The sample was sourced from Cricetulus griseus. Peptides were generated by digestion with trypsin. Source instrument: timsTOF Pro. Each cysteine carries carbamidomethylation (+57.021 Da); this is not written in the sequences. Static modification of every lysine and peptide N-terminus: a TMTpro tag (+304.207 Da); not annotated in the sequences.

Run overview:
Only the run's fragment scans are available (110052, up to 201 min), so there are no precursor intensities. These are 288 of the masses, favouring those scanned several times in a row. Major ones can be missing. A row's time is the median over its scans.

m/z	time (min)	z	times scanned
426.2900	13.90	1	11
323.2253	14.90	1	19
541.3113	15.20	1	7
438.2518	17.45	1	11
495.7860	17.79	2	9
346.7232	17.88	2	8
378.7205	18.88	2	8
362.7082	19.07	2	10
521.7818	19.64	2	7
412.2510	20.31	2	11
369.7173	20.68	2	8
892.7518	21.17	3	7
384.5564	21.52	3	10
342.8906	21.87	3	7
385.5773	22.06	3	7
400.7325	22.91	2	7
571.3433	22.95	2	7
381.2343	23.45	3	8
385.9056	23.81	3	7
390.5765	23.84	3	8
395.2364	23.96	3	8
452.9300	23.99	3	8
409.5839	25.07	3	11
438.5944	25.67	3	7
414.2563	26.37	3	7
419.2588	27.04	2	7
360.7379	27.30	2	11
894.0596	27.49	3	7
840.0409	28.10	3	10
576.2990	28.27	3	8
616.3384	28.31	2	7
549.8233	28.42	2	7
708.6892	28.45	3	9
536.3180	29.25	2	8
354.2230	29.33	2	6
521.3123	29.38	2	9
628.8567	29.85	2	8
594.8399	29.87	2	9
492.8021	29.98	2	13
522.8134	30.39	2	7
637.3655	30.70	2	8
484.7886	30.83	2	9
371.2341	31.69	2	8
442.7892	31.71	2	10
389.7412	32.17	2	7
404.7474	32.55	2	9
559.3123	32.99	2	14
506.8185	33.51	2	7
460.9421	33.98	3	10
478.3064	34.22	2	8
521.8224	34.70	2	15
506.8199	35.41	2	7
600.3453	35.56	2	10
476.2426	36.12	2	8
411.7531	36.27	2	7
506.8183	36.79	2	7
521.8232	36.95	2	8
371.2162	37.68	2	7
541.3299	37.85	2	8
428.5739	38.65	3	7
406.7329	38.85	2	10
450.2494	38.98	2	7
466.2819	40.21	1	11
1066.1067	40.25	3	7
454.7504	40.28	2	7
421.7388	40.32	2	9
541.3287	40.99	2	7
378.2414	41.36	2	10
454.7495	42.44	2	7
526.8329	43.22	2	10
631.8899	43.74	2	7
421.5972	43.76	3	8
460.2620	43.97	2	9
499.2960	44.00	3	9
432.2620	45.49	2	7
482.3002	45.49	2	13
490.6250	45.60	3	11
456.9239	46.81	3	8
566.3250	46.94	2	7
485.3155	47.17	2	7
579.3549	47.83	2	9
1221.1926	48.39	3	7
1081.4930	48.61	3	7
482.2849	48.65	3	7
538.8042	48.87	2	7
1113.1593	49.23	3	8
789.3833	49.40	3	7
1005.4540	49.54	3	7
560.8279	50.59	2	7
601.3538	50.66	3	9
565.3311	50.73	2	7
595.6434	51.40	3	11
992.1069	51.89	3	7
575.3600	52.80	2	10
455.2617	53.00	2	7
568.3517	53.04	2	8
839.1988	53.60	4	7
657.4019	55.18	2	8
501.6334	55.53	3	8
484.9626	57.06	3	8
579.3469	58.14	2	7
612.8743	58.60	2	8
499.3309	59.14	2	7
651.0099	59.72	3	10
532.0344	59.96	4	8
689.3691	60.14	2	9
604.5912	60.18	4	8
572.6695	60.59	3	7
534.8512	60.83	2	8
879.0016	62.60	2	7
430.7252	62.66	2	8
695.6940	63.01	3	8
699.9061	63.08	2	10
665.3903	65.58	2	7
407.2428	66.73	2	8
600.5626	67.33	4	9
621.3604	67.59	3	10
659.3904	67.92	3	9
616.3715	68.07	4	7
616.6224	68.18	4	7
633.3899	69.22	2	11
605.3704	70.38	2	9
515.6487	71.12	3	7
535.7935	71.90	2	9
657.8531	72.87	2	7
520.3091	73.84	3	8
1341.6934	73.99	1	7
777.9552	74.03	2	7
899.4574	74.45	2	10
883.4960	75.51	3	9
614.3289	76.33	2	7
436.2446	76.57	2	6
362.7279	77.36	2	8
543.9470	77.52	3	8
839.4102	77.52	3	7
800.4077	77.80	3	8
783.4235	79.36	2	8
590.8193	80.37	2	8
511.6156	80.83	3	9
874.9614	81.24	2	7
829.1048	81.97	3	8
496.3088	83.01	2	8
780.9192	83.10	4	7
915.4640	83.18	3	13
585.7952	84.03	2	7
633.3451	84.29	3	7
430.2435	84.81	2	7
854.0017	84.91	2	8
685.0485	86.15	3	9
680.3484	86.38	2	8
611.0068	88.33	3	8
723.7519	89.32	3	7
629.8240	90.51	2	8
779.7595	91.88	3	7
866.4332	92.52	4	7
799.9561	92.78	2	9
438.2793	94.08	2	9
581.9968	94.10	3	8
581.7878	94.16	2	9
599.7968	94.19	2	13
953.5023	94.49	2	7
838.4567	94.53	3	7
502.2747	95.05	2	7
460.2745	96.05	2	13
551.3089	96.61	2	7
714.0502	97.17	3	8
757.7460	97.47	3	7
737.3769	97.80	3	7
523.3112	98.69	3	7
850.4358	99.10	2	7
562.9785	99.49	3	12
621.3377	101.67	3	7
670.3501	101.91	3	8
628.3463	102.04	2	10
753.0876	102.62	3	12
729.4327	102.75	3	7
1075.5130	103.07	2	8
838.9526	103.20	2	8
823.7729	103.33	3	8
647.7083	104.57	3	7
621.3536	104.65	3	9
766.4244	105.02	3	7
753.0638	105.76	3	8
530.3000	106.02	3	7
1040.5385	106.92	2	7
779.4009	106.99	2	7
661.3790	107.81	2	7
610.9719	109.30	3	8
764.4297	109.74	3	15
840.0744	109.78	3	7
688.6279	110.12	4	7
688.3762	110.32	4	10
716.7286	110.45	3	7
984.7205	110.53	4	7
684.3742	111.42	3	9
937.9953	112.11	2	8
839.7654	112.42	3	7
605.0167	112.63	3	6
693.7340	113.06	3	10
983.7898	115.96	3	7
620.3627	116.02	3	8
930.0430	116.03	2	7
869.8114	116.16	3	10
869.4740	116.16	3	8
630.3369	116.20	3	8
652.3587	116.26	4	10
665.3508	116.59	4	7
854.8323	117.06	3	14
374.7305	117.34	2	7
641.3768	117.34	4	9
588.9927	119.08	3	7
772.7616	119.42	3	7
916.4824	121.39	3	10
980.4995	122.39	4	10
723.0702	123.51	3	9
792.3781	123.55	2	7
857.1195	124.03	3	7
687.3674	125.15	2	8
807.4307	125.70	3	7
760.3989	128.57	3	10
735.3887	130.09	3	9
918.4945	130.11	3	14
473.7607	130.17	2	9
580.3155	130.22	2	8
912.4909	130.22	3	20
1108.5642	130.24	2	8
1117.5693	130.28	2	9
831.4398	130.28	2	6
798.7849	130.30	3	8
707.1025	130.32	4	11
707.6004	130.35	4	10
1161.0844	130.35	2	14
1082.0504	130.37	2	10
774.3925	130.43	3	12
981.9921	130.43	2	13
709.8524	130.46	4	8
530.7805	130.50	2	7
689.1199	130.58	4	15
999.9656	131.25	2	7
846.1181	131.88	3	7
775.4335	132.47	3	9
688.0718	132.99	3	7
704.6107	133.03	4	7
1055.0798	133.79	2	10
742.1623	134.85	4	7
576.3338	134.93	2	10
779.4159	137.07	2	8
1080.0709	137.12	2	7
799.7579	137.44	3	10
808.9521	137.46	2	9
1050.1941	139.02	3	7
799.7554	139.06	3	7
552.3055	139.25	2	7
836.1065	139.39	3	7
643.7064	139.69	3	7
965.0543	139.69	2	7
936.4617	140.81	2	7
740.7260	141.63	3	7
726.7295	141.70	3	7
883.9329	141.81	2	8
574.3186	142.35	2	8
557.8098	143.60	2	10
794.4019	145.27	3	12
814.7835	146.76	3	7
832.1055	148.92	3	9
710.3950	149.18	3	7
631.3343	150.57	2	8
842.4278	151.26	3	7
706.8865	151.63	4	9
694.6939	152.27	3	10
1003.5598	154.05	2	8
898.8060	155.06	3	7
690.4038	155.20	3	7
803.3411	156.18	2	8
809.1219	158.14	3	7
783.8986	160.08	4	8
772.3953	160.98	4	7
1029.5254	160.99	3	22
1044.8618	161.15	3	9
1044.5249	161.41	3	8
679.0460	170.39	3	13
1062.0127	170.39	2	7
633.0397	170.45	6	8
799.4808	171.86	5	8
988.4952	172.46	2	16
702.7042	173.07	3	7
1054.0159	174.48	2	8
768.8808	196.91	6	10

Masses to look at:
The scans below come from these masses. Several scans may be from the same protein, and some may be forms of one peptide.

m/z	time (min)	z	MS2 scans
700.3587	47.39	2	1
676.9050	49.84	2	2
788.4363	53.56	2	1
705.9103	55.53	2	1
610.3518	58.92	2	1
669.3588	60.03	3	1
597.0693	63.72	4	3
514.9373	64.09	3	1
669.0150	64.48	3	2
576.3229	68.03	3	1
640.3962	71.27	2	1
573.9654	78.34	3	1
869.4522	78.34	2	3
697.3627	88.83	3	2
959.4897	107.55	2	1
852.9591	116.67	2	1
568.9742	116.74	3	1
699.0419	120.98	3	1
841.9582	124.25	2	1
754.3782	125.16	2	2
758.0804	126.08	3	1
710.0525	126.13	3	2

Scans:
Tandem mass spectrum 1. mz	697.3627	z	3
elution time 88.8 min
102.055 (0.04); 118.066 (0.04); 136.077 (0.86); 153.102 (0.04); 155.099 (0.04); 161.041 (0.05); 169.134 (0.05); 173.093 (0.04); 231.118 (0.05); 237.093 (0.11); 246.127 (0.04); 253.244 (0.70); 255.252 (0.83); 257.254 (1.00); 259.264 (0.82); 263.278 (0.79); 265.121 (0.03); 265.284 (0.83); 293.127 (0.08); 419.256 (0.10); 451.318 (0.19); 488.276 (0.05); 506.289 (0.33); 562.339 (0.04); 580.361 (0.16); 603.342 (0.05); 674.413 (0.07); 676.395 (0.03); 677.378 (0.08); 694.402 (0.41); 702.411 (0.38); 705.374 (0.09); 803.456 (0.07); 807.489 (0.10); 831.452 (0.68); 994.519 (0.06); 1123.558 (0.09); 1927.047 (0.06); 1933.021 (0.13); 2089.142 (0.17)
First choice: NSPVEYECINEK (99%)
Source protein: Copine-3 (Cpne3, G3I9G3)
Ion assignments:
102.055 (0.04) immonium E; 118.066 (0.04) ?; 136.077 (0.86) immonium Y; 153.102 (0.04) ?; 155.099 (0.04) ?; 161.041 (0.05) ?; 169.134 (0.05) ?; 173.093 (0.04) ?; 231.118 (0.05) ?; 237.093 (0.11) ?; 246.127 (0.04) ?; 253.244 (0.70) ?; 255.252 (0.83) ?; 257.254 (1.00) ?; 259.264 (0.82) ?; 263.278 (0.79) ?; 265.121 (0.03) ?; 265.284 (0.83) ?; 293.127 (0.08) ?; 419.256 (0.10) b1; 451.318 (0.19) y1; 488.276 (0.05) b2-H2O; 506.289 (0.33) b2; 562.339 (0.04) ?; 580.361 (0.16) y2; 603.342 (0.05) b3; 674.413 (0.07) a4; 676.395 (0.03) y3-H2O; 677.378 (0.08) y3-NH3; 694.402 (0.41) y3; 702.411 (0.38) b4; 705.374 (0.09) ?; 803.456 (0.07) a5; 807.489 (0.10) y4; 831.452 (0.68) b5; 994.519 (0.06) b6; 1123.558 (0.09) b7; 1927.047 (0.06) ?; 1933.021 (0.13) ?; 2089.142 (0.17) ?

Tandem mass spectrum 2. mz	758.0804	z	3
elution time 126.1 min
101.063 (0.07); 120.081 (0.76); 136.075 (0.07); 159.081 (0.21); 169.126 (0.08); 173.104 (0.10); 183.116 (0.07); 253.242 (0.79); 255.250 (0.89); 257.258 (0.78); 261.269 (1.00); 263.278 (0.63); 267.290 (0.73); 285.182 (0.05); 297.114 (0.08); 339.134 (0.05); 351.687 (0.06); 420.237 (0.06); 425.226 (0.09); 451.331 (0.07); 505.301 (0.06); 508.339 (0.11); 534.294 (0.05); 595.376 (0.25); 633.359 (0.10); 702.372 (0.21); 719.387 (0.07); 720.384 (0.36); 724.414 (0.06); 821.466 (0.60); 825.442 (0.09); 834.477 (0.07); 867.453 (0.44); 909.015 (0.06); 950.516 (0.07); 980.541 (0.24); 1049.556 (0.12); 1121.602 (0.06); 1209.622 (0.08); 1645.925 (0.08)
First choice: EAQSFISAAIEPESGK (99%)
Source protein: Splicing regulatory glutamine/lysine-rich protein 1 (Srek1, G3H4M8)
Ion assignments:
101.063 (0.07) ?; 120.081 (0.76) immonium F; 136.075 (0.07) ?; 159.081 (0.21) ?; 169.126 (0.08) ?; 173.104 (0.10) ?; 183.116 (0.07) ?; 253.242 (0.79) ?; 255.250 (0.89) ?; 257.258 (0.78) ?; 261.269 (1.00) ?; 263.278 (0.63) ?; 267.290 (0.73) ?; 285.182 (0.05) ?; 297.114 (0.08) ?; 339.134 (0.05) ?; 351.687 (0.06) ?; 420.237 (0.06) ?; 425.226 (0.09) ?; 451.331 (0.07) ?; 505.301 (0.06) b2; 508.339 (0.11) y2; 534.294 (0.05) ?; 595.376 (0.25) y3; 633.359 (0.10) b3; 702.372 (0.21) b4-H2O; 719.387 (0.07) ?; 720.384 (0.36) b4; 724.414 (0.06) y4; 821.466 (0.60) y5; 825.442 (0.09) ?; 834.477 (0.07) ?; 867.453 (0.44) b5; 909.015 (0.06) ?; 950.516 (0.07) y6; 980.541 (0.24) b6; 1049.556 (0.12) b7-H2O; 1121.602 (0.06) b8-NH3; 1209.622 (0.08) b9; 1645.925 (0.08) ?

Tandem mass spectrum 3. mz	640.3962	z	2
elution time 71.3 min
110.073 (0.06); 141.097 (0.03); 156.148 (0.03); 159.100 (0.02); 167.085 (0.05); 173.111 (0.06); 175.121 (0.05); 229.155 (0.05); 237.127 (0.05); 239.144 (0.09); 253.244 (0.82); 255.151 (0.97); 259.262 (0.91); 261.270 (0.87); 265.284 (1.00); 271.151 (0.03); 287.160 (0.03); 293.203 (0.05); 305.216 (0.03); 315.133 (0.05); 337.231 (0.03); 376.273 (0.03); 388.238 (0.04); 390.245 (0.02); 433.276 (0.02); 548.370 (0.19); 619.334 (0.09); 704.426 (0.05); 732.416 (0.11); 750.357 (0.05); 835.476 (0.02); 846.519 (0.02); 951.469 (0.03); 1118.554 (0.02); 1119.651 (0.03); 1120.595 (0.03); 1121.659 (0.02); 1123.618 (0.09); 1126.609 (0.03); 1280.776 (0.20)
First choice: no peptide assigned

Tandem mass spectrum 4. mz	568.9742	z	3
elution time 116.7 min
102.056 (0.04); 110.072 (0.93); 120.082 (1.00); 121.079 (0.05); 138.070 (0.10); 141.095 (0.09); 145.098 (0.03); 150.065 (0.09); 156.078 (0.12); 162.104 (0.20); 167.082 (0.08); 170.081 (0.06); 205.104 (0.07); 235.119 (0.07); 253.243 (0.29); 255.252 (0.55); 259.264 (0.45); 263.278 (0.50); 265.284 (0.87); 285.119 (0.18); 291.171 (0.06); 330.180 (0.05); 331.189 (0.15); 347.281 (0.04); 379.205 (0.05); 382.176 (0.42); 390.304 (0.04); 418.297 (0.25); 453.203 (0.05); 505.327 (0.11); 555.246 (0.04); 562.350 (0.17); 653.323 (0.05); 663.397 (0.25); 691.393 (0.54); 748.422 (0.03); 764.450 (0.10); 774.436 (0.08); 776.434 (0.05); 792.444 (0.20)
First choice: ISGETIFVTAPHE (99%)
Source protein: Clathrin heavy chain (Cltc, A0A9J7GCS2)
Ion assignments:
102.056 (0.04) immonium E; 110.072 (0.93) immonium H; 120.082 (1.00) immonium F; 121.079 (0.05) ?; 138.070 (0.10) ?; 141.095 (0.09) ?; 145.098 (0.03) ?; 150.065 (0.09) ?; 156.078 (0.12) ?; 162.104 (0.20) ?; 167.082 (0.08) ?; 170.081 (0.06) ?; 205.104 (0.07) ?; 235.119 (0.07) internal-PH; 253.243 (0.29) ?; 255.252 (0.55) ?; 259.264 (0.45) ?; 263.278 (0.50) ?; 265.284 (0.87) ?; 285.119 (0.18) y2; 291.171 (0.06) ?; 330.180 (0.05) ?; 331.189 (0.15) ?; 347.281 (0.04) ?; 379.205 (0.05) ?; 382.176 (0.42) y3; 390.304 (0.04) a1; 418.297 (0.25) b1; 453.203 (0.05) y4; 505.327 (0.11) b2; 555.246 (0.04) ?; 562.350 (0.17) b3; 653.323 (0.05) y6; 663.397 (0.25) a4; 691.393 (0.54) b4; 748.422 (0.03) ?; 764.450 (0.10) a5; 774.436 (0.08) b5-H2O; 776.434 (0.05) ?; 792.444 (0.20) b5

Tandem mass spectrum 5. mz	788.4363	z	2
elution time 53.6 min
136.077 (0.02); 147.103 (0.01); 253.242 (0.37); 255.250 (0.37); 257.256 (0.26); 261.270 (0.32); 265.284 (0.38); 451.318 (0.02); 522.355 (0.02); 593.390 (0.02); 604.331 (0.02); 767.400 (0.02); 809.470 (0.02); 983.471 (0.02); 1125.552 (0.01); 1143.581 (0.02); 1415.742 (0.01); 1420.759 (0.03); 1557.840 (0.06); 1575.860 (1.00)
First choice: QGNYSEAAK (90%)
Source protein: Clathrin heavy chain (Cltc, A0A9J7GCS2)
Ion assignments:
136.077 (0.02) immonium Y; 147.103 (0.01) ?; 253.242 (0.37) ?; 255.250 (0.37) ?; 257.256 (0.26) ?; 261.270 (0.32) ?; 265.284 (0.38) ?; 451.318 (0.02) y1; 522.355 (0.02) y2; 593.390 (0.02) y3; 604.331 (0.02) b3; 767.400 (0.02) b4; 809.470 (0.02) y5; 983.471 (0.02) b6; 1125.552 (0.01) b8; 1143.581 (0.02) y8; 1415.742 (0.01) ?; 1420.759 (0.03) ?; 1557.840 (0.06) ?; 1575.860 (1.00) p

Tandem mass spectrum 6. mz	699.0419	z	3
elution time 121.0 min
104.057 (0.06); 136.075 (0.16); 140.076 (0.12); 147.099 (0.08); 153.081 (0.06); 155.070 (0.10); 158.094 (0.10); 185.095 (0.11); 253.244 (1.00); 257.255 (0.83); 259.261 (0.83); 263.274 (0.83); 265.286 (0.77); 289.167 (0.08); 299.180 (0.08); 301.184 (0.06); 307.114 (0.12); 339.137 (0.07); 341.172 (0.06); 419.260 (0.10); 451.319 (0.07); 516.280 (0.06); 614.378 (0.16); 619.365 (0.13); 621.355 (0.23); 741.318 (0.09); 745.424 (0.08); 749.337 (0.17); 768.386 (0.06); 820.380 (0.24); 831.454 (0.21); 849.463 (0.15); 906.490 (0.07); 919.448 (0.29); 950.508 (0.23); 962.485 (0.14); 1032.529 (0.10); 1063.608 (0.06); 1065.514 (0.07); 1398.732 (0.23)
First choice: TTNIDTLLVATDQTER (90%)
Source protein: CCR4-NOT transcription complex subunit 1 isoform 1 (H671_3g9300, A0A061I9G1)
Ion assignments:
104.057 (0.06) ?; 136.075 (0.16) ?; 140.076 (0.12) ?; 147.099 (0.08) ?; 153.081 (0.06) ?; 155.070 (0.10) ?; 158.094 (0.10) y1-NH3; 185.095 (0.11) ?; 253.244 (1.00) ?; 257.255 (0.83) ?; 259.261 (0.83) ?; 263.274 (0.83) ?; 265.286 (0.77) ?; 289.167 (0.08) ?; 299.180 (0.08) ?; 301.184 (0.06) ?; 307.114 (0.12) ?; 339.137 (0.07) ?; 341.172 (0.06) ?; 419.260 (0.10) ?; 451.319 (0.07) ?; 516.280 (0.06) ?; 614.378 (0.16) ?; 619.365 (0.13) ?; 621.355 (0.23) b3; 741.318 (0.09) ?; 745.424 (0.08) ?; 749.337 (0.17) y6; 768.386 (0.06) ?; 820.380 (0.24) y7; 831.454 (0.21) b5-H2O; 849.463 (0.15) b5; 906.490 (0.07) ?; 919.448 (0.29) y8; 950.508 (0.23) b6; 962.485 (0.14) ?; 1032.529 (0.10) y9; 1063.608 (0.06) b7; 1065.514 (0.07) ?; 1398.732 (0.23) ?

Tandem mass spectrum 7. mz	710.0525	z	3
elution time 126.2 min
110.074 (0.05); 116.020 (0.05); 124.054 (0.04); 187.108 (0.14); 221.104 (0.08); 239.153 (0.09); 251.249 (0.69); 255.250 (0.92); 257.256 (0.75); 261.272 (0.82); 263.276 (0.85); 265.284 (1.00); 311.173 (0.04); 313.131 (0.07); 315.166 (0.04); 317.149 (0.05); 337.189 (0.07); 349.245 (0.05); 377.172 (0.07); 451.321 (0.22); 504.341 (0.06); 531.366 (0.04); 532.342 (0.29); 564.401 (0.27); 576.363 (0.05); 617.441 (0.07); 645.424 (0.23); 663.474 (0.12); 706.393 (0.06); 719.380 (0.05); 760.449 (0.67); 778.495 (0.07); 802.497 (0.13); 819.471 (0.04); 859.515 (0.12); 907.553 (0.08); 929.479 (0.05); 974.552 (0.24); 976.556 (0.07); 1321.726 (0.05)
First choice: GGLLDVDCSEDVIK (99%)
Source protein: Clathrin heavy chain (Cltc, A0A9J7GCS2)
Ion assignments:
110.074 (0.05) ?; 116.020 (0.05) ?; 124.054 (0.04) ?; 187.108 (0.14) ?; 221.104 (0.08) ?; 239.153 (0.09) ?; 251.249 (0.69) ?; 255.250 (0.92) ?; 257.256 (0.75) ?; 261.272 (0.82) ?; 263.276 (0.85) ?; 265.284 (1.00) ?; 311.173 (0.04) ?; 313.131 (0.07) ?; 315.166 (0.04) ?; 317.149 (0.05) ?; 337.189 (0.07) ?; 349.245 (0.05) ?; 377.172 (0.07) ?; 451.321 (0.22) y1; 504.341 (0.06) a3; 531.366 (0.04) ?; 532.342 (0.29) b3; 564.401 (0.27) y2; 576.363 (0.05) ?; 617.441 (0.07) ?; 645.424 (0.23) b4; 663.474 (0.12) y3; 706.393 (0.06) ?; 719.380 (0.05) ?; 760.449 (0.67) b5; 778.495 (0.07) y4; 802.497 (0.13) ?; 819.471 (0.04) ?; 859.515 (0.12) b6; 907.553 (0.08) y5; 929.479 (0.05) ?; 974.552 (0.24) b7; 976.556 (0.07) y6-H2O; 1321.726 (0.05) ?

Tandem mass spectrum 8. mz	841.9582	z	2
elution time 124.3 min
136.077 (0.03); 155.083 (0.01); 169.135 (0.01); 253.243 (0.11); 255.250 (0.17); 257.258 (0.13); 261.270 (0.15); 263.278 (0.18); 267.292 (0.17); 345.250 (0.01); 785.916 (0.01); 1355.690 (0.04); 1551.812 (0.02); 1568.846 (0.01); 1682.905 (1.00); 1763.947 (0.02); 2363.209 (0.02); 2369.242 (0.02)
First choice: YESLELCRPVL (60%)
Source protein: Clathrin heavy chain (Cltc, A0A9J7GCS2), if the peptide is right
Ion assignments:
136.077 (0.03) immonium Y; 155.083 (0.01) ?; 169.135 (0.01) ?; 253.243 (0.11) ?; 255.250 (0.17) ?; 257.258 (0.13) ?; 261.270 (0.15) ?; 263.278 (0.18) ?; 267.292 (0.17) ?; 345.250 (0.01) ?; 785.916 (0.01) ?; 1355.690 (0.04) b8; 1551.812 (0.02) b10; 1568.846 (0.01) ?; 1682.905 (1.00) p; 1763.947 (0.02) ?; 2363.209 (0.02) ?; 2369.242 (0.02) ?

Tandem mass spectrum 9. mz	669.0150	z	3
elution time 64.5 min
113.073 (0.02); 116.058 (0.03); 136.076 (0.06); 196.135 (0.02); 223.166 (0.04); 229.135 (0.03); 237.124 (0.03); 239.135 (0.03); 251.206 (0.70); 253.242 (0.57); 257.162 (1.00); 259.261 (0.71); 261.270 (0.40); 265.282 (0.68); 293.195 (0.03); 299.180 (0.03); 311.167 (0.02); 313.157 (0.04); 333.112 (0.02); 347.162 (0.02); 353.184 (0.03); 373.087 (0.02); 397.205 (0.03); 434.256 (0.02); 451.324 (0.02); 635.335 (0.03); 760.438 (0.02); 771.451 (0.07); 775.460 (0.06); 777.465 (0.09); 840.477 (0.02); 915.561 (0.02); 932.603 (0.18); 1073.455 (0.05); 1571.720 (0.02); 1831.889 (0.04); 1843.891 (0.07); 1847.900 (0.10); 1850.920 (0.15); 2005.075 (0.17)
First choice: ESNCYDPERVK (90%)
Source protein: Clathrin heavy chain (Cltc, A0A9J7GCS2)
Ion assignments:
113.073 (0.02) ?; 116.058 (0.03) ?; 136.076 (0.06) immonium Y; 196.135 (0.02) ?; 223.166 (0.04) ?; 229.135 (0.03) ?; 237.124 (0.03) ?; 239.135 (0.03) ?; 251.206 (0.70) ?; 253.242 (0.57) ?; 257.162 (1.00) ?; 259.261 (0.71) ?; 261.270 (0.40) ?; 265.282 (0.68) ?; 293.195 (0.03) ?; 299.180 (0.03) ?; 311.167 (0.02) ?; 313.157 (0.04) ?; 333.112 (0.02) ?; 347.162 (0.02) ?; 353.184 (0.03) ?; 373.087 (0.02) ?; 397.205 (0.03) ?; 434.256 (0.02) b1; 451.324 (0.02) y1; 635.335 (0.03) b3; 760.438 (0.02) ?; 771.451 (0.07) ?; 775.460 (0.06) ?; 777.465 (0.09) ?; 840.477 (0.02) ?; 915.561 (0.02) y5-NH3; 932.603 (0.18) y5; 1073.455 (0.05) b6; 1571.720 (0.02) ?; 1831.889 (0.04) ?; 1843.891 (0.07) ?; 1847.900 (0.10) ?; 1850.920 (0.15) ?; 2005.075 (0.17) ?

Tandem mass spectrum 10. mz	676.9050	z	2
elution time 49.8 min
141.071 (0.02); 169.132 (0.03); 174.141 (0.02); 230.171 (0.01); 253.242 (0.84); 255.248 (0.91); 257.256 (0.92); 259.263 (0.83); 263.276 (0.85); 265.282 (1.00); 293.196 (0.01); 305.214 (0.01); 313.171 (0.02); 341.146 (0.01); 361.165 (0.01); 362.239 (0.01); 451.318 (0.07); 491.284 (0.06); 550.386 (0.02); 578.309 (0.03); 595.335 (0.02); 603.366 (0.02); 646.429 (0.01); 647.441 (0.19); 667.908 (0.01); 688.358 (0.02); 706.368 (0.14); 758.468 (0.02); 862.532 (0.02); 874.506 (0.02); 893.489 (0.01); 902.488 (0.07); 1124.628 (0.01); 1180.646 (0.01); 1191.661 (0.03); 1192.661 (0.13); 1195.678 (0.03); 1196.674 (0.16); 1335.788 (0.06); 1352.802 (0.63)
First choice: GESQPVK (90%)
Source protein: Clathrin heavy chain (Cltc, A0A9J7GCS2)
Ion assignments:
141.071 (0.02) ?; 169.132 (0.03) ?; 174.141 (0.02) ?; 230.171 (0.01) ?; 253.242 (0.84) ?; 255.248 (0.91) ?; 257.256 (0.92) ?; 259.263 (0.83) ?; 263.276 (0.85) ?; 265.282 (1.00) ?; 293.196 (0.01) ?; 305.214 (0.01) tag ion; 313.171 (0.02) ?; 341.146 (0.01) ?; 361.165 (0.01) ?; 362.239 (0.01) b1; 451.318 (0.07) y1; 491.284 (0.06) b2; 550.386 (0.02) y2; 578.309 (0.03) b3; 595.335 (0.02) ?; 603.366 (0.02) ?; 646.429 (0.01) ?; 647.441 (0.19) y3; 667.908 (0.01) ?; 688.358 (0.02) b4-H2O; 706.368 (0.14) b4; 758.468 (0.02) y4-NH3; 862.532 (0.02) y5; 874.506 (0.02) ?; 893.489 (0.01) ?; 902.488 (0.07) b6; 1124.628 (0.01) ?; 1180.646 (0.01) ?; 1191.661 (0.03) ?; 1192.661 (0.13) ?; 1195.678 (0.03) ?; 1196.674 (0.16) ?; 1335.788 (0.06) ?; 1352.802 (0.63) p

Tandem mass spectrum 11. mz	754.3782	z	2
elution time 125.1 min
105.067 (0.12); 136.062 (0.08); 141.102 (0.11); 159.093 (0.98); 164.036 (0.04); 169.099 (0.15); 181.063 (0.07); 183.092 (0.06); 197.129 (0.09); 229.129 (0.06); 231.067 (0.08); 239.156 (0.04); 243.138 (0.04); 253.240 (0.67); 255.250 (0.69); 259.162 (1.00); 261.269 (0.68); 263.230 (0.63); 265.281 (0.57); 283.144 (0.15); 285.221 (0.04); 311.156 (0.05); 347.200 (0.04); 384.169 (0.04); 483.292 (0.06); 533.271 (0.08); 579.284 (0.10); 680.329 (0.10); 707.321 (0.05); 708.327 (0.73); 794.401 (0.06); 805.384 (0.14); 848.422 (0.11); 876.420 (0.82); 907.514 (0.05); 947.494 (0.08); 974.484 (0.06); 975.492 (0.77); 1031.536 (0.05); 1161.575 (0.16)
First choice: CNEPAVWSQL (99%)
Source protein: Clathrin heavy chain (Cltc, A0A9J7GCS2)
Ion assignments:
105.067 (0.12) ?; 136.062 (0.08) ?; 141.102 (0.11) ?; 159.093 (0.98) immonium W; 164.036 (0.04) ?; 169.099 (0.15) ?; 181.063 (0.07) ?; 183.092 (0.06) ?; 197.129 (0.09) ?; 229.129 (0.06) ?; 231.067 (0.08) ?; 239.156 (0.04) ?; 243.138 (0.04) y2-NH3; 253.240 (0.67) ?; 255.250 (0.69) ?; 259.162 (1.00) ?; 261.269 (0.68) ?; 263.230 (0.63) ?; 265.281 (0.57) ?; 283.144 (0.15) ?; 285.221 (0.04) ?; 311.156 (0.05) ?; 347.200 (0.04) ?; 384.169 (0.04) ?; 483.292 (0.06) ?; 533.271 (0.08) y4; 579.284 (0.10) b2; 680.329 (0.10) a3; 707.321 (0.05) ?; 708.327 (0.73) b3; 794.401 (0.06) ?; 805.384 (0.14) b4; 848.422 (0.11) a5; 876.420 (0.82) b5; 907.514 (0.05) ?; 947.494 (0.08) a6; 974.484 (0.06) ?; 975.492 (0.77) b6; 1031.536 (0.05) ?; 1161.575 (0.16) b7

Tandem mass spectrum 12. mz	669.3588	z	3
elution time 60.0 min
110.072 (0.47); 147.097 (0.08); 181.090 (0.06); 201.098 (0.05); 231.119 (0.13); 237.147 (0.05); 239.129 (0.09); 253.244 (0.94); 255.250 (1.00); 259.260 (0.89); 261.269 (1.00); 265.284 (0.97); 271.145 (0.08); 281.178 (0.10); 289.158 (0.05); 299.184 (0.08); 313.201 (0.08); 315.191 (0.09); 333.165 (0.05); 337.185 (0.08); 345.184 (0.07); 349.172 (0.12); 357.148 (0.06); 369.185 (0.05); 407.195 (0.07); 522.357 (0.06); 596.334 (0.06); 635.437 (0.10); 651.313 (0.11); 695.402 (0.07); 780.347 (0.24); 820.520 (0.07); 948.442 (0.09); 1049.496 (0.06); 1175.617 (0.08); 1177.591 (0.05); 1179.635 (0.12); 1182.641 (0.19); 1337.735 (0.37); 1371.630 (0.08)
First choice: GCEEPATHNALAK (99%)
Source protein: Clathrin heavy chain (Cltc, A0A9J7GCS2)
Ion assignments:
110.072 (0.47) immonium H; 147.097 (0.08) ?; 181.090 (0.06) ?; 201.098 (0.05) ?; 231.119 (0.13) ?; 237.147 (0.05) ?; 239.129 (0.09) ?; 253.244 (0.94) ?; 255.250 (1.00) ?; 259.260 (0.89) ?; 261.269 (1.00) ?; 265.284 (0.97) ?; 271.145 (0.08) ?; 281.178 (0.10) ?; 289.158 (0.05) ?; 299.184 (0.08) ?; 313.201 (0.08) ?; 315.191 (0.09) ?; 333.165 (0.05) ?; 337.185 (0.08) ?; 345.184 (0.07) ?; 349.172 (0.12) ?; 357.148 (0.06) ?; 369.185 (0.05) ?; 407.195 (0.07) ?; 522.357 (0.06) y2; 596.334 (0.06) ?; 635.437 (0.10) y3; 651.313 (0.11) b3; 695.402 (0.07) ?; 780.347 (0.24) b4; 820.520 (0.07) y5; 948.442 (0.09) b6; 1049.496 (0.06) b7; 1175.617 (0.08) ?; 1177.591 (0.05) ?; 1179.635 (0.12) ?; 1182.641 (0.19) ?; 1337.735 (0.37) y10-H2O; 1371.630 (0.08) b10

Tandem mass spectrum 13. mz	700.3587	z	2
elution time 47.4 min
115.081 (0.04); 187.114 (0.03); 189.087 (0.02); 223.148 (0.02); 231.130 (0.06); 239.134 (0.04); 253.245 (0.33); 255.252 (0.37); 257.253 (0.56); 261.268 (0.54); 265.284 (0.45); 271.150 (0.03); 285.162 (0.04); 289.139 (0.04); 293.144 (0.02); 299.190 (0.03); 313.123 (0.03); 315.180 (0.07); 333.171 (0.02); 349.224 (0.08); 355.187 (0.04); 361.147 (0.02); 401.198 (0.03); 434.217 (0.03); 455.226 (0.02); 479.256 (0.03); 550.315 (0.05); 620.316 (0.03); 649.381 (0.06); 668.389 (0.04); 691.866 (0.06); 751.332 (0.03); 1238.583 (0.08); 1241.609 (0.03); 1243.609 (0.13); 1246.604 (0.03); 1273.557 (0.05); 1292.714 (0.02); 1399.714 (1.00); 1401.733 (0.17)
First choice: SSAVTSEQMR (35%)
Source protein: Splicing regulatory glutamine/lysine-rich protein 1 (Srek1, G3H4M8), if the peptide is right
Ion assignments:
115.081 (0.04) ?; 187.114 (0.03) ?; 189.087 (0.02) ?; 223.148 (0.02) ?; 231.130 (0.06) ?; 239.134 (0.04) ?; 253.245 (0.33) ?; 255.252 (0.37) ?; 257.253 (0.56) ?; 261.268 (0.54) ?; 265.284 (0.45) ?; 271.150 (0.03) ?; 285.162 (0.04) ?; 289.139 (0.04) ?; 293.144 (0.02) ?; 299.190 (0.03) ?; 313.123 (0.03) ?; 315.180 (0.07) ?; 333.171 (0.02) ?; 349.224 (0.08) ?; 355.187 (0.04) ?; 361.147 (0.02) ?; 401.198 (0.03) ?; 434.217 (0.03) y3; 455.226 (0.02) ?; 479.256 (0.03) ?; 550.315 (0.05) b3; 620.316 (0.03) ?; 649.381 (0.06) b4; 668.389 (0.04) ?; 691.866 (0.06) ?; 751.332 (0.03) y6; 1238.583 (0.08) ?; 1241.609 (0.03) ?; 1243.609 (0.13) ?; 1246.604 (0.03) ?; 1273.557 (0.05) ?; 1292.714 (0.02) ?; 1399.714 (1.00) p; 1401.733 (0.17) ?

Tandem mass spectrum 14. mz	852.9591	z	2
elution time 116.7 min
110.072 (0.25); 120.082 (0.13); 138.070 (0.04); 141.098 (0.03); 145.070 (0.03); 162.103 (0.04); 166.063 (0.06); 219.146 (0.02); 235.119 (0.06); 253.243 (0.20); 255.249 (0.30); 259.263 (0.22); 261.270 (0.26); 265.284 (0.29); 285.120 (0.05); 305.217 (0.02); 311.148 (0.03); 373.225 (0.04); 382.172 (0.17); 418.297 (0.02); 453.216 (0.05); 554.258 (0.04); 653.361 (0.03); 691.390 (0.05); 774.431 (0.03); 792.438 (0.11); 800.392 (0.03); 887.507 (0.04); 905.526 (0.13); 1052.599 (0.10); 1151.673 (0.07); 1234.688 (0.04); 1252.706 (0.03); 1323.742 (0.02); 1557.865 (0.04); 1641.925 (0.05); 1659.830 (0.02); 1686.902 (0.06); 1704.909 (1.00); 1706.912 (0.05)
The same neutral mass as scan 4, at another charge and at about the same time. The peaks in common include scan 4's b1, b4, b5, y2 and y3.
First choice: ISGETIFVTAPHE (99%)
Source protein: Clathrin heavy chain (Cltc, A0A9J7GCS2)
Ion assignments:
110.072 (0.25) immonium H; 120.082 (0.13) immonium F; 138.070 (0.04) ?; 141.098 (0.03) ?; 145.070 (0.03) ?; 162.103 (0.04) ?; 166.063 (0.06) ?; 219.146 (0.02) ?; 235.119 (0.06) ?; 253.243 (0.20) ?; 255.249 (0.30) ?; 259.263 (0.22) ?; 261.270 (0.26) ?; 265.284 (0.29) ?; 285.120 (0.05) y2; 305.217 (0.02) tag ion; 311.148 (0.03) ?; 373.225 (0.04) ?; 382.172 (0.17) y3; 418.297 (0.02) b1; 453.216 (0.05) y4; 554.258 (0.04) y5; 653.361 (0.03) ?; 691.390 (0.05) b4; 774.431 (0.03) b5-H2O; 792.438 (0.11) b5; 800.392 (0.03) y7; 887.507 (0.04) b6-H2O; 905.526 (0.13) b6; 1052.599 (0.10) b7; 1151.673 (0.07) b8; 1234.688 (0.04) b9-H2O; 1252.706 (0.03) b9; 1323.742 (0.02) b10; 1557.865 (0.04) b12; 1641.925 (0.05) ?; 1659.830 (0.02) ?; 1686.902 (0.06) ?; 1704.909 (1.00) p; 1706.912 (0.05) ?

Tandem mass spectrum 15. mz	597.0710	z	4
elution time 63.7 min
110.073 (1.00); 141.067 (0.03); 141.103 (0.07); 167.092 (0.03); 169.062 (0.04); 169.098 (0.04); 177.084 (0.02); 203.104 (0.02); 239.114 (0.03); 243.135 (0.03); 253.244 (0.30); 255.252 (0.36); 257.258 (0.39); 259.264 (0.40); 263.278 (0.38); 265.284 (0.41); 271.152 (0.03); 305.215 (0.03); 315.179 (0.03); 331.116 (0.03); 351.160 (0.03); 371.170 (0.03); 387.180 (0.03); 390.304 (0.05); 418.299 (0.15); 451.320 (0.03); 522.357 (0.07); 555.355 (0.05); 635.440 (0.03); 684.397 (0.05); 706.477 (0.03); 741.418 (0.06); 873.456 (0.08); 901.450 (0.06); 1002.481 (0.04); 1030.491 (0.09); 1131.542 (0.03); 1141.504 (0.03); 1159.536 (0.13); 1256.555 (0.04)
Against scan 12, the neutral mass is about 379.20 Da heavier. Recurring here: that scan's y2 and y3. Moved by the same mass: that scan's b3 to 1030.491 (b6 here), b4 to 1159.536 (b7 here).
First choice: IHEGCEEPATHNALAK (99%)
Source protein: Clathrin heavy chain (Cltc, A0A9J7GCS2)
Ion assignments:
110.073 (1.00) immonium H; 141.067 (0.03) ?; 141.103 (0.07) ?; 167.092 (0.03) ?; 169.062 (0.04) ?; 169.098 (0.04) ?; 177.084 (0.02) ?; 203.104 (0.02) ?; 239.114 (0.03) ?; 243.135 (0.03) ?; 253.244 (0.30) ?; 255.252 (0.36) ?; 257.258 (0.39) ?; 259.264 (0.40) ?; 263.278 (0.38) ?; 265.284 (0.41) ?; 271.152 (0.03) ?; 305.215 (0.03) tag ion; 315.179 (0.03) ?; 331.116 (0.03) ?; 351.160 (0.03) ?; 371.170 (0.03) ?; 387.180 (0.03) ?; 390.304 (0.05) a1; 418.299 (0.15) b1; 451.320 (0.03) y1; 522.357 (0.07) y2; 555.355 (0.05) b2; 635.440 (0.03) y3; 684.397 (0.05) b3; 706.477 (0.03) y4; 741.418 (0.06) b4; 873.456 (0.08) a5; 901.450 (0.06) b5; 1002.481 (0.04) ?; 1030.491 (0.09) b6; 1131.542 (0.03) a7; 1141.504 (0.03) ?; 1159.536 (0.13) b7; 1256.555 (0.04) ?

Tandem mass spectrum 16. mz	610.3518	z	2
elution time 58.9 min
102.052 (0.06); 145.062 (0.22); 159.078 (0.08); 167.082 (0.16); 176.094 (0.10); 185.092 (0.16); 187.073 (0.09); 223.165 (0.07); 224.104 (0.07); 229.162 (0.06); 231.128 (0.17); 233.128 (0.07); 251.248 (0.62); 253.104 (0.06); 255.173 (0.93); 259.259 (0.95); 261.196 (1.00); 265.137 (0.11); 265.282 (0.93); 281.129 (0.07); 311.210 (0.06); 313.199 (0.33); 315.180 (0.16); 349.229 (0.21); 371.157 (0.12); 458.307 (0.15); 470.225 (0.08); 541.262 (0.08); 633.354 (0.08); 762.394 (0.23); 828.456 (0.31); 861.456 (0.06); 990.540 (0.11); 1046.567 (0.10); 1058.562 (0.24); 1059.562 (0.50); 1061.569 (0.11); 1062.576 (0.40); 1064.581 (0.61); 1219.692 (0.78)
First choice: SPSGEVAIR (90%)
Source protein: Copine-3 (Cpne3, G3I9G3)
Ion assignments:
102.052 (0.06) ?; 145.062 (0.22) ?; 159.078 (0.08) ?; 167.082 (0.16) ?; 176.094 (0.10) ?; 185.092 (0.16) ?; 187.073 (0.09) ?; 223.165 (0.07) ?; 224.104 (0.07) ?; 229.162 (0.06) ?; 231.128 (0.17) ?; 233.128 (0.07) ?; 251.248 (0.62) ?; 253.104 (0.06) ?; 255.173 (0.93) ?; 259.259 (0.95) ?; 261.196 (1.00) ?; 265.137 (0.11) ?; 265.282 (0.93) ?; 281.129 (0.07) ?; 311.210 (0.06) ?; 313.199 (0.33) ?; 315.180 (0.16) ?; 349.229 (0.21) ?; 371.157 (0.12) ?; 458.307 (0.15) y4; 470.225 (0.08) ?; 541.262 (0.08) ?; 633.354 (0.08) b4; 762.394 (0.23) b5; 828.456 (0.31) y8; 861.456 (0.06) b6; 990.540 (0.11) ?; 1046.567 (0.10) ?; 1058.562 (0.24) ?; 1059.562 (0.50) ?; 1061.569 (0.11) ?; 1062.576 (0.40) ?; 1064.581 (0.61) ?; 1219.692 (0.78) p

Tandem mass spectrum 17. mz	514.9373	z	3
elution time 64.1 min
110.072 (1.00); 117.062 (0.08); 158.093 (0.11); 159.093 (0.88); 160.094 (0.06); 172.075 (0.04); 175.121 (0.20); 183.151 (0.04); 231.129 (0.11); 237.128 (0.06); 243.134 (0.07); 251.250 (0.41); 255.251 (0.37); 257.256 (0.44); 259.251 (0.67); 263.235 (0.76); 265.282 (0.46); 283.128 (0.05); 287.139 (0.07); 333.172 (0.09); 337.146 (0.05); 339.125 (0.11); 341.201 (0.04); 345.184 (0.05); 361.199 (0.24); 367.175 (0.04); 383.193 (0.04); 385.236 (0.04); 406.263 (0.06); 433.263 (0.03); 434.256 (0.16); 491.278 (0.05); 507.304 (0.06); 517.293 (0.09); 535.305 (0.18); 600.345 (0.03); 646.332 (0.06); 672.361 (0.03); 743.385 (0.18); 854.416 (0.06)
First choice: ETHQPLGDWR (99%)
Source protein: Multifunctional fusion protein (A0A8C2MZM0)
Ion assignments:
110.072 (1.00) immonium H; 117.062 (0.08) ?; 158.093 (0.11) y1-NH3; 159.093 (0.88) immonium W; 160.094 (0.06) ?; 172.075 (0.04) ?; 175.121 (0.20) y1; 183.151 (0.04) ?; 231.129 (0.11) ?; 237.128 (0.06) ?; 243.134 (0.07) ?; 251.250 (0.41) ?; 255.251 (0.37) ?; 257.256 (0.44) ?; 259.251 (0.67) ?; 263.235 (0.76) ?; 265.282 (0.46) ?; 283.128 (0.05) ?; 287.139 (0.07) ?; 333.172 (0.09) ?; 337.146 (0.05) ?; 339.125 (0.11) ?; 341.201 (0.04) ?; 345.184 (0.05) ?; 361.199 (0.24) y2; 367.175 (0.04) internal-THQ; 383.193 (0.04) internal-PLGD; 385.236 (0.04) ?; 406.263 (0.06) a1; 433.263 (0.03) ?; 434.256 (0.16) b1; 491.278 (0.05) ?; 507.304 (0.06) ?; 517.293 (0.09) b2-H2O; 535.305 (0.18) b2; 600.345 (0.03) ?; 646.332 (0.06) y5; 672.361 (0.03) b3; 743.385 (0.18) y6; 854.416 (0.06) y7-NH3

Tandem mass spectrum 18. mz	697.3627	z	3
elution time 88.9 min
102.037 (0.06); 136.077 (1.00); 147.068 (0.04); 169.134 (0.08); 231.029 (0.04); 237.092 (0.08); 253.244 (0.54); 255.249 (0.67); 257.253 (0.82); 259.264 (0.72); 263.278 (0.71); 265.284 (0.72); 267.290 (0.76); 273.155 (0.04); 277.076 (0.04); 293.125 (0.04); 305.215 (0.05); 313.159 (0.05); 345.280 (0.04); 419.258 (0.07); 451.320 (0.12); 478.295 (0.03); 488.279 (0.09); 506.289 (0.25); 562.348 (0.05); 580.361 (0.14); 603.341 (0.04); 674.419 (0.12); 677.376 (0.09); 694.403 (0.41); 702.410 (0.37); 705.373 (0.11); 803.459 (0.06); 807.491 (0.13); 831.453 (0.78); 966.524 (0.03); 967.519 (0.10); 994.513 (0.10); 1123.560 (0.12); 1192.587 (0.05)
The same precursor as scan 1 and at about the same time. Recurring here: scan 1's b4, b5, b6, b7, y1, y2, y3 and y4.
First choice: NSPVEYECINEK (99%)
Source protein: Copine-3 (Cpne3, G3I9G3)
Ion assignments:
102.037 (0.06) ?; 136.077 (1.00) immonium Y; 147.068 (0.04) ?; 169.134 (0.08) ?; 231.029 (0.04) ?; 237.092 (0.08) ?; 253.244 (0.54) ?; 255.249 (0.67) ?; 257.253 (0.82) ?; 259.264 (0.72) ?; 263.278 (0.71) ?; 265.284 (0.72) ?; 267.290 (0.76) ?; 273.155 (0.04) ?; 277.076 (0.04) ?; 293.125 (0.04) ?; 305.215 (0.05) tag ion; 313.159 (0.05) ?; 345.280 (0.04) ?; 419.258 (0.07) b1; 451.320 (0.12) y1; 478.295 (0.03) a2; 488.279 (0.09) b2-H2O; 506.289 (0.25) b2; 562.348 (0.05) y2-H2O; 580.361 (0.14) y2; 603.341 (0.04) b3; 674.419 (0.12) a4; 677.376 (0.09) y3-NH3; 694.403 (0.41) y3; 702.410 (0.37) b4; 705.373 (0.11) ?; 803.459 (0.06) a5; 807.491 (0.13) y4; 831.453 (0.78) b5; 966.524 (0.03) a6; 967.519 (0.10) y5; 994.513 (0.10) b6; 1123.560 (0.12) b7; 1192.587 (0.05) ?

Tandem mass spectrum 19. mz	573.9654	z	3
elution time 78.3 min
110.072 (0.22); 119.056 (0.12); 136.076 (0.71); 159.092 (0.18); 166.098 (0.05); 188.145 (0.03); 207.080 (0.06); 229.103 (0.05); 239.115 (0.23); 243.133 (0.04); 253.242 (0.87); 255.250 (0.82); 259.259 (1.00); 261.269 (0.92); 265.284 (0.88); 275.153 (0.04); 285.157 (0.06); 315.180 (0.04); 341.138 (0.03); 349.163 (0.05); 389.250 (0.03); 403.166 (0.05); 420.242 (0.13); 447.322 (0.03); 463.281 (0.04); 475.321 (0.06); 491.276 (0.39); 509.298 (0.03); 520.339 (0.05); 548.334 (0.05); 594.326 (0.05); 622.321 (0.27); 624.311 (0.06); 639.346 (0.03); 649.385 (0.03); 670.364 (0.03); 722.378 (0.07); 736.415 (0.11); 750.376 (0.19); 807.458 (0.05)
First choice: DAMQYASES[Dehydrated]K (60%); DAMQYAS[Dehydrated]ESK (15%); DAMQYASE[Dehydrated]SK (10%)
Source protein: Clathrin heavy chain (Cltc, A0A9J7GCS2)
Ion assignments (first sequence):
110.072 (0.22) ?; 119.056 (0.12) ?; 136.076 (0.71) immonium Y; 159.092 (0.18) ?; 166.098 (0.05) ?; 188.145 (0.03) ?; 207.080 (0.06) ?; 229.103 (0.05) ?; 239.115 (0.23) ?; 243.133 (0.04) ?; 253.242 (0.87) ?; 255.250 (0.82) ?; 259.259 (1.00) ?; 261.269 (0.92) ?; 265.284 (0.88) ?; 275.153 (0.04) ?; 285.157 (0.06) ?; 315.180 (0.04) ?; 341.138 (0.03) ?; 349.163 (0.05) ?; 389.250 (0.03) ?; 403.166 (0.05) ?; 420.242 (0.13) b1; 447.322 (0.03) ?; 463.281 (0.04) a2; 475.321 (0.06) ?; 491.276 (0.39) b2; 509.298 (0.03) ?; 520.339 (0.05) y2; 548.334 (0.05) ?; 594.326 (0.05) a3; 622.321 (0.27) b3; 624.311 (0.06) ?; 639.346 (0.03) ?; 649.385 (0.03) y3; 670.364 (0.03) ?; 722.378 (0.07) a4; 736.415 (0.11) y4; 750.376 (0.19) b4; 807.458 (0.05) y5

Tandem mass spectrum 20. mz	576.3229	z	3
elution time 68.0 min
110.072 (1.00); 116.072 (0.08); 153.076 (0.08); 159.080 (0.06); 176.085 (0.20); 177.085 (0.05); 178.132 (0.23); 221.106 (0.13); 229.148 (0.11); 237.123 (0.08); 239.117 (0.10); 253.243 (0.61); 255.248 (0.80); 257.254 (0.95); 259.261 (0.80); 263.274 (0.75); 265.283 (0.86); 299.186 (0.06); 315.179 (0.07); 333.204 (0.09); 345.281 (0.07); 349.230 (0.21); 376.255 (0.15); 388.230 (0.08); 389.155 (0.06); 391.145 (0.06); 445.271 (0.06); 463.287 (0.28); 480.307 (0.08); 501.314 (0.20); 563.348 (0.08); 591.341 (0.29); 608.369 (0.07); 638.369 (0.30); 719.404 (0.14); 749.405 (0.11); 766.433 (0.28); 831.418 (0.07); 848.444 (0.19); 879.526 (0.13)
First choice: ASQQEIQHIVNR (99%)
Source protein: CCR4-NOT transcription complex subunit 1 isoform 1 (H671_3g9300, A0A061I9G1)
Ion assignments:
110.072 (1.00) immonium H; 116.072 (0.08) ?; 153.076 (0.08) ?; 159.080 (0.06) ?; 176.085 (0.20) ?; 177.085 (0.05) ?; 178.132 (0.23) ?; 221.106 (0.13) ?; 229.148 (0.11) ?; 237.123 (0.08) ?; 239.117 (0.10) ?; 253.243 (0.61) ?; 255.248 (0.80) ?; 257.254 (0.95) ?; 259.261 (0.80) ?; 263.274 (0.75) ?; 265.283 (0.86) ?; 299.186 (0.06) ?; 315.179 (0.07) ?; 333.204 (0.09) ?; 345.281 (0.07) ?; 349.230 (0.21) ?; 376.255 (0.15) b1; 388.230 (0.08) y3; 389.155 (0.06) ?; 391.145 (0.06) ?; 445.271 (0.06) b2-H2O; 463.287 (0.28) b2; 480.307 (0.08) ?; 501.314 (0.20) y4; 563.348 (0.08) a3; 591.341 (0.29) b3; 608.369 (0.07) ?; 638.369 (0.30) y5; 719.404 (0.14) b4; 749.405 (0.11) y6-NH3; 766.433 (0.28) y6; 831.418 (0.07) b5-NH3; 848.444 (0.19) b5; 879.526 (0.13) y7

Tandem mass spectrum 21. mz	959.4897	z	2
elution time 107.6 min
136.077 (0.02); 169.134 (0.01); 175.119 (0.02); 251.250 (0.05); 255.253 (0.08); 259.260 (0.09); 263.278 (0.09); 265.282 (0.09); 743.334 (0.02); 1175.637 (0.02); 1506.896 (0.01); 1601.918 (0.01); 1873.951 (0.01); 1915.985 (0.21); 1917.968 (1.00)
First choice: YCDPVVLTYQAER (60%)
Source protein: CCR4-NOT transcription complex subunit 1 isoform 1 (H671_3g9300, A0A061I9G1), if the peptide is right
Ion assignments:
136.077 (0.02) immonium Y; 169.134 (0.01) ?; 175.119 (0.02) y1; 251.250 (0.05) ?; 255.253 (0.08) ?; 259.260 (0.09) ?; 263.278 (0.09) ?; 265.282 (0.09) ?; 743.334 (0.02) b3; 1175.637 (0.02) y10; 1506.896 (0.01) ?; 1601.918 (0.01) ?; 1873.951 (0.01) ?; 1915.985 (0.21) ?; 1917.968 (1.00) p

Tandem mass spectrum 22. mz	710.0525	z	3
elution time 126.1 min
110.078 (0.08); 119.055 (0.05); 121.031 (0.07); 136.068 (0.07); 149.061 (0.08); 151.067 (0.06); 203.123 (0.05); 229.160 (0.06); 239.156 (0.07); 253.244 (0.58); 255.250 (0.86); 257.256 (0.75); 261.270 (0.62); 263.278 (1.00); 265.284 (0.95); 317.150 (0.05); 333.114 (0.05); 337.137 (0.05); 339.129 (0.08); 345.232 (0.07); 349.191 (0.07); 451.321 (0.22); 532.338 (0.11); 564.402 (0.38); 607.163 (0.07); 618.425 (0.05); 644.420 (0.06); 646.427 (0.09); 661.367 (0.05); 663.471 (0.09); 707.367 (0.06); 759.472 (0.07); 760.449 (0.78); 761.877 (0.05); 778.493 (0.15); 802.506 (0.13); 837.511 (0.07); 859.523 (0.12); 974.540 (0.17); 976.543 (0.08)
Same precursor as scan 7 and at about the same time. The peaks in common include that scan's b3, b5, b6, b7, y1, y2, y3 and y4.
First choice: GGLLDVDCSEDVIK (99%)
Source protein: Clathrin heavy chain (Cltc, A0A9J7GCS2)
Ion assignments:
110.078 (0.08) ?; 119.055 (0.05) ?; 121.031 (0.07) ?; 136.068 (0.07) ?; 149.061 (0.08) ?; 151.067 (0.06) ?; 203.123 (0.05) ?; 229.160 (0.06) ?; 239.156 (0.07) ?; 253.244 (0.58) ?; 255.250 (0.86) ?; 257.256 (0.75) ?; 261.270 (0.62) ?; 263.278 (1.00) ?; 265.284 (0.95) ?; 317.150 (0.05) ?; 333.114 (0.05) ?; 337.137 (0.05) ?; 339.129 (0.08) ?; 345.232 (0.07) ?; 349.191 (0.07) ?; 451.321 (0.22) y1; 532.338 (0.11) b3; 564.402 (0.38) y2; 607.163 (0.07) ?; 618.425 (0.05) ?; 644.420 (0.06) ?; 646.427 (0.09) ?; 661.367 (0.05) ?; 663.471 (0.09) y3; 707.367 (0.06) ?; 759.472 (0.07) ?; 760.449 (0.78) b5; 761.877 (0.05) ?; 778.493 (0.15) y4; 802.506 (0.13) ?; 837.511 (0.07) ?; 859.523 (0.12) b6; 974.540 (0.17) b7; 976.543 (0.08) ?

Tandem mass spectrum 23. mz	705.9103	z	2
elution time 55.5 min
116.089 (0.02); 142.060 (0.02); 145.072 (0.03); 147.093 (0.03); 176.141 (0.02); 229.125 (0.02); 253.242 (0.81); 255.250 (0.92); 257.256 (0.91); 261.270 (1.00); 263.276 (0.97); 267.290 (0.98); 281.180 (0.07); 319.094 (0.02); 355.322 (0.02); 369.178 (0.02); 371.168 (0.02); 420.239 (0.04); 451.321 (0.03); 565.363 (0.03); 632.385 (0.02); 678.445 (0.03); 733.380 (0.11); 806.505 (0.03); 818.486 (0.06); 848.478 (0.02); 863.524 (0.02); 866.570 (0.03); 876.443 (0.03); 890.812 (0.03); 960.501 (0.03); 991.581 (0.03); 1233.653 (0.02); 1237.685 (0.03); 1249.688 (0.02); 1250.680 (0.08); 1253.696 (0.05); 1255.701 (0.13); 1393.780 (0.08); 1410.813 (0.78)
First choice: DQGQLNK (90%)
Source protein: Clathrin heavy chain (Cltc, A0A9J7GCS2)
Ion assignments:
116.089 (0.02) ?; 142.060 (0.02) ?; 145.072 (0.03) ?; 147.093 (0.03) ?; 176.141 (0.02) ?; 229.125 (0.02) ?; 253.242 (0.81) ?; 255.250 (0.92) ?; 257.256 (0.91) ?; 261.270 (1.00) ?; 263.276 (0.97) ?; 267.290 (0.98) ?; 281.180 (0.07) ?; 319.094 (0.02) ?; 355.322 (0.02) ?; 369.178 (0.02) ?; 371.168 (0.02) ?; 420.239 (0.04) b1; 451.321 (0.03) y1; 565.363 (0.03) y2; 632.385 (0.02) ?; 678.445 (0.03) y3; 733.380 (0.11) b4; 806.505 (0.03) y4; 818.486 (0.06) ?; 848.478 (0.02) ?; 863.524 (0.02) y5; 866.570 (0.03) ?; 876.443 (0.03) ?; 890.812 (0.03) ?; 960.501 (0.03) b6; 991.581 (0.03) y6; 1233.653 (0.02) ?; 1237.685 (0.03) ?; 1249.688 (0.02) ?; 1250.680 (0.08) ?; 1253.696 (0.05) ?; 1255.701 (0.13) ?; 1393.780 (0.08) ?; 1410.813 (0.78) p

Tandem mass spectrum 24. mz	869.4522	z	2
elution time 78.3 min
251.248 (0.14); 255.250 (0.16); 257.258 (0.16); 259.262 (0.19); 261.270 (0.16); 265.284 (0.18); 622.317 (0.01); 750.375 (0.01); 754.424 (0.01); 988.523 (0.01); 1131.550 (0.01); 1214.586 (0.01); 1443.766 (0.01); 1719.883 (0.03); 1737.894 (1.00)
First choice: DAMQYASESK (90%)
Source protein: Clathrin heavy chain (Cltc, A0A9J7GCS2)
Ion assignments:
251.248 (0.14) ?; 255.250 (0.16) ?; 257.258 (0.16) ?; 259.262 (0.19) ?; 261.270 (0.16) ?; 265.284 (0.18) ?; 622.317 (0.01) b3; 750.375 (0.01) b4; 754.424 (0.01) y4; 988.523 (0.01) y6; 1131.550 (0.01) ?; 1214.586 (0.01) ?; 1443.766 (0.01) ?; 1719.883 (0.03) ?; 1737.894 (1.00) p

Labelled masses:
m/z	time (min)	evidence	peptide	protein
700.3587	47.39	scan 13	SSAVTSEQMR (only a guess)	Srek1, if the peptide is right
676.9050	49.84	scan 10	GESQPVK	Cltc
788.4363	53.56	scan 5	QGNYSEAAK	Cltc
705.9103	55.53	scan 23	DQGQLNK	Cltc
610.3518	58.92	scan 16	SPSGEVAIR	Cpne3
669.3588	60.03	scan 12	GCEEPATHNALAK	Cltc
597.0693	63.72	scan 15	IHEGCEEPATHNALAK	Cltc
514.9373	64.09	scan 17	ETHQPLGDWR	Multifunctional fusion protein (A0A8C2MZM0)
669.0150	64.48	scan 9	ESNCYDPERVK	Cltc
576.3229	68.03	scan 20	ASQQEIQHIVNR	CCR4-NOT transcription complex subunit 1 isoform 1 (A0A061I9G1)
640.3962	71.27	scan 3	not assigned	-
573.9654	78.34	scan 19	DAMQYASES[Dehydrated]K (site uncertain)	Cltc
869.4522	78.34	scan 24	DAMQYASESK	Cltc
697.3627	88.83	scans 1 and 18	NSPVEYECINEK	Cpne3
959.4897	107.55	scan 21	YCDPVVLTYQAER (uncertain)	CCR4-NOT transcription complex subunit 1 isoform 1 (A0A061I9G1), if the peptide is right
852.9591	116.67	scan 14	ISGETIFVTAPHE	Cltc
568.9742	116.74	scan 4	ISGETIFVTAPHE	Cltc
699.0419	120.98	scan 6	TTNIDTLLVATDQTER	CCR4-NOT transcription complex subunit 1 isoform 1 (A0A061I9G1)
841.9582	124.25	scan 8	YESLELCRPVL (uncertain)	Cltc, if the peptide is right
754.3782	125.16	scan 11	CNEPAVWSQL	Cltc
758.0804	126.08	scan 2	EAQSFISAAIEPESGK	Srek1
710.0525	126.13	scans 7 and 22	GGLLDVDCSEDVIK	Cltc

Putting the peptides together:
- Scans 1, 16 and 18: 2 peptides of Copine-3 (Cpne3, G3I9G3). These scans cover residues 242-253 and 476-484 of its 533 residues.
- Scans 4, 5, 7, 9, 10, 11, 12, 14, 15, 19, 22, 23 and 24: 10 peptides of Clathrin heavy chain (Cltc, A0A9J7GCS2). These scans cover residues 134-140, 298-310, 374-382, 423-429, 750-760, 817-830, 866-881, 1102-1111 and 1536-1545 of its 1682 residues. Scan 8 may belong here too.
- Scans 6 and 20: 2 peptides of CCR4-NOT transcription complex subunit 1 isoform 1 (H671_3g9300, A0A061I9G1). These scans cover residues 27-38 and 1072-1087 of its 2423 residues. Scan 21 may belong here too.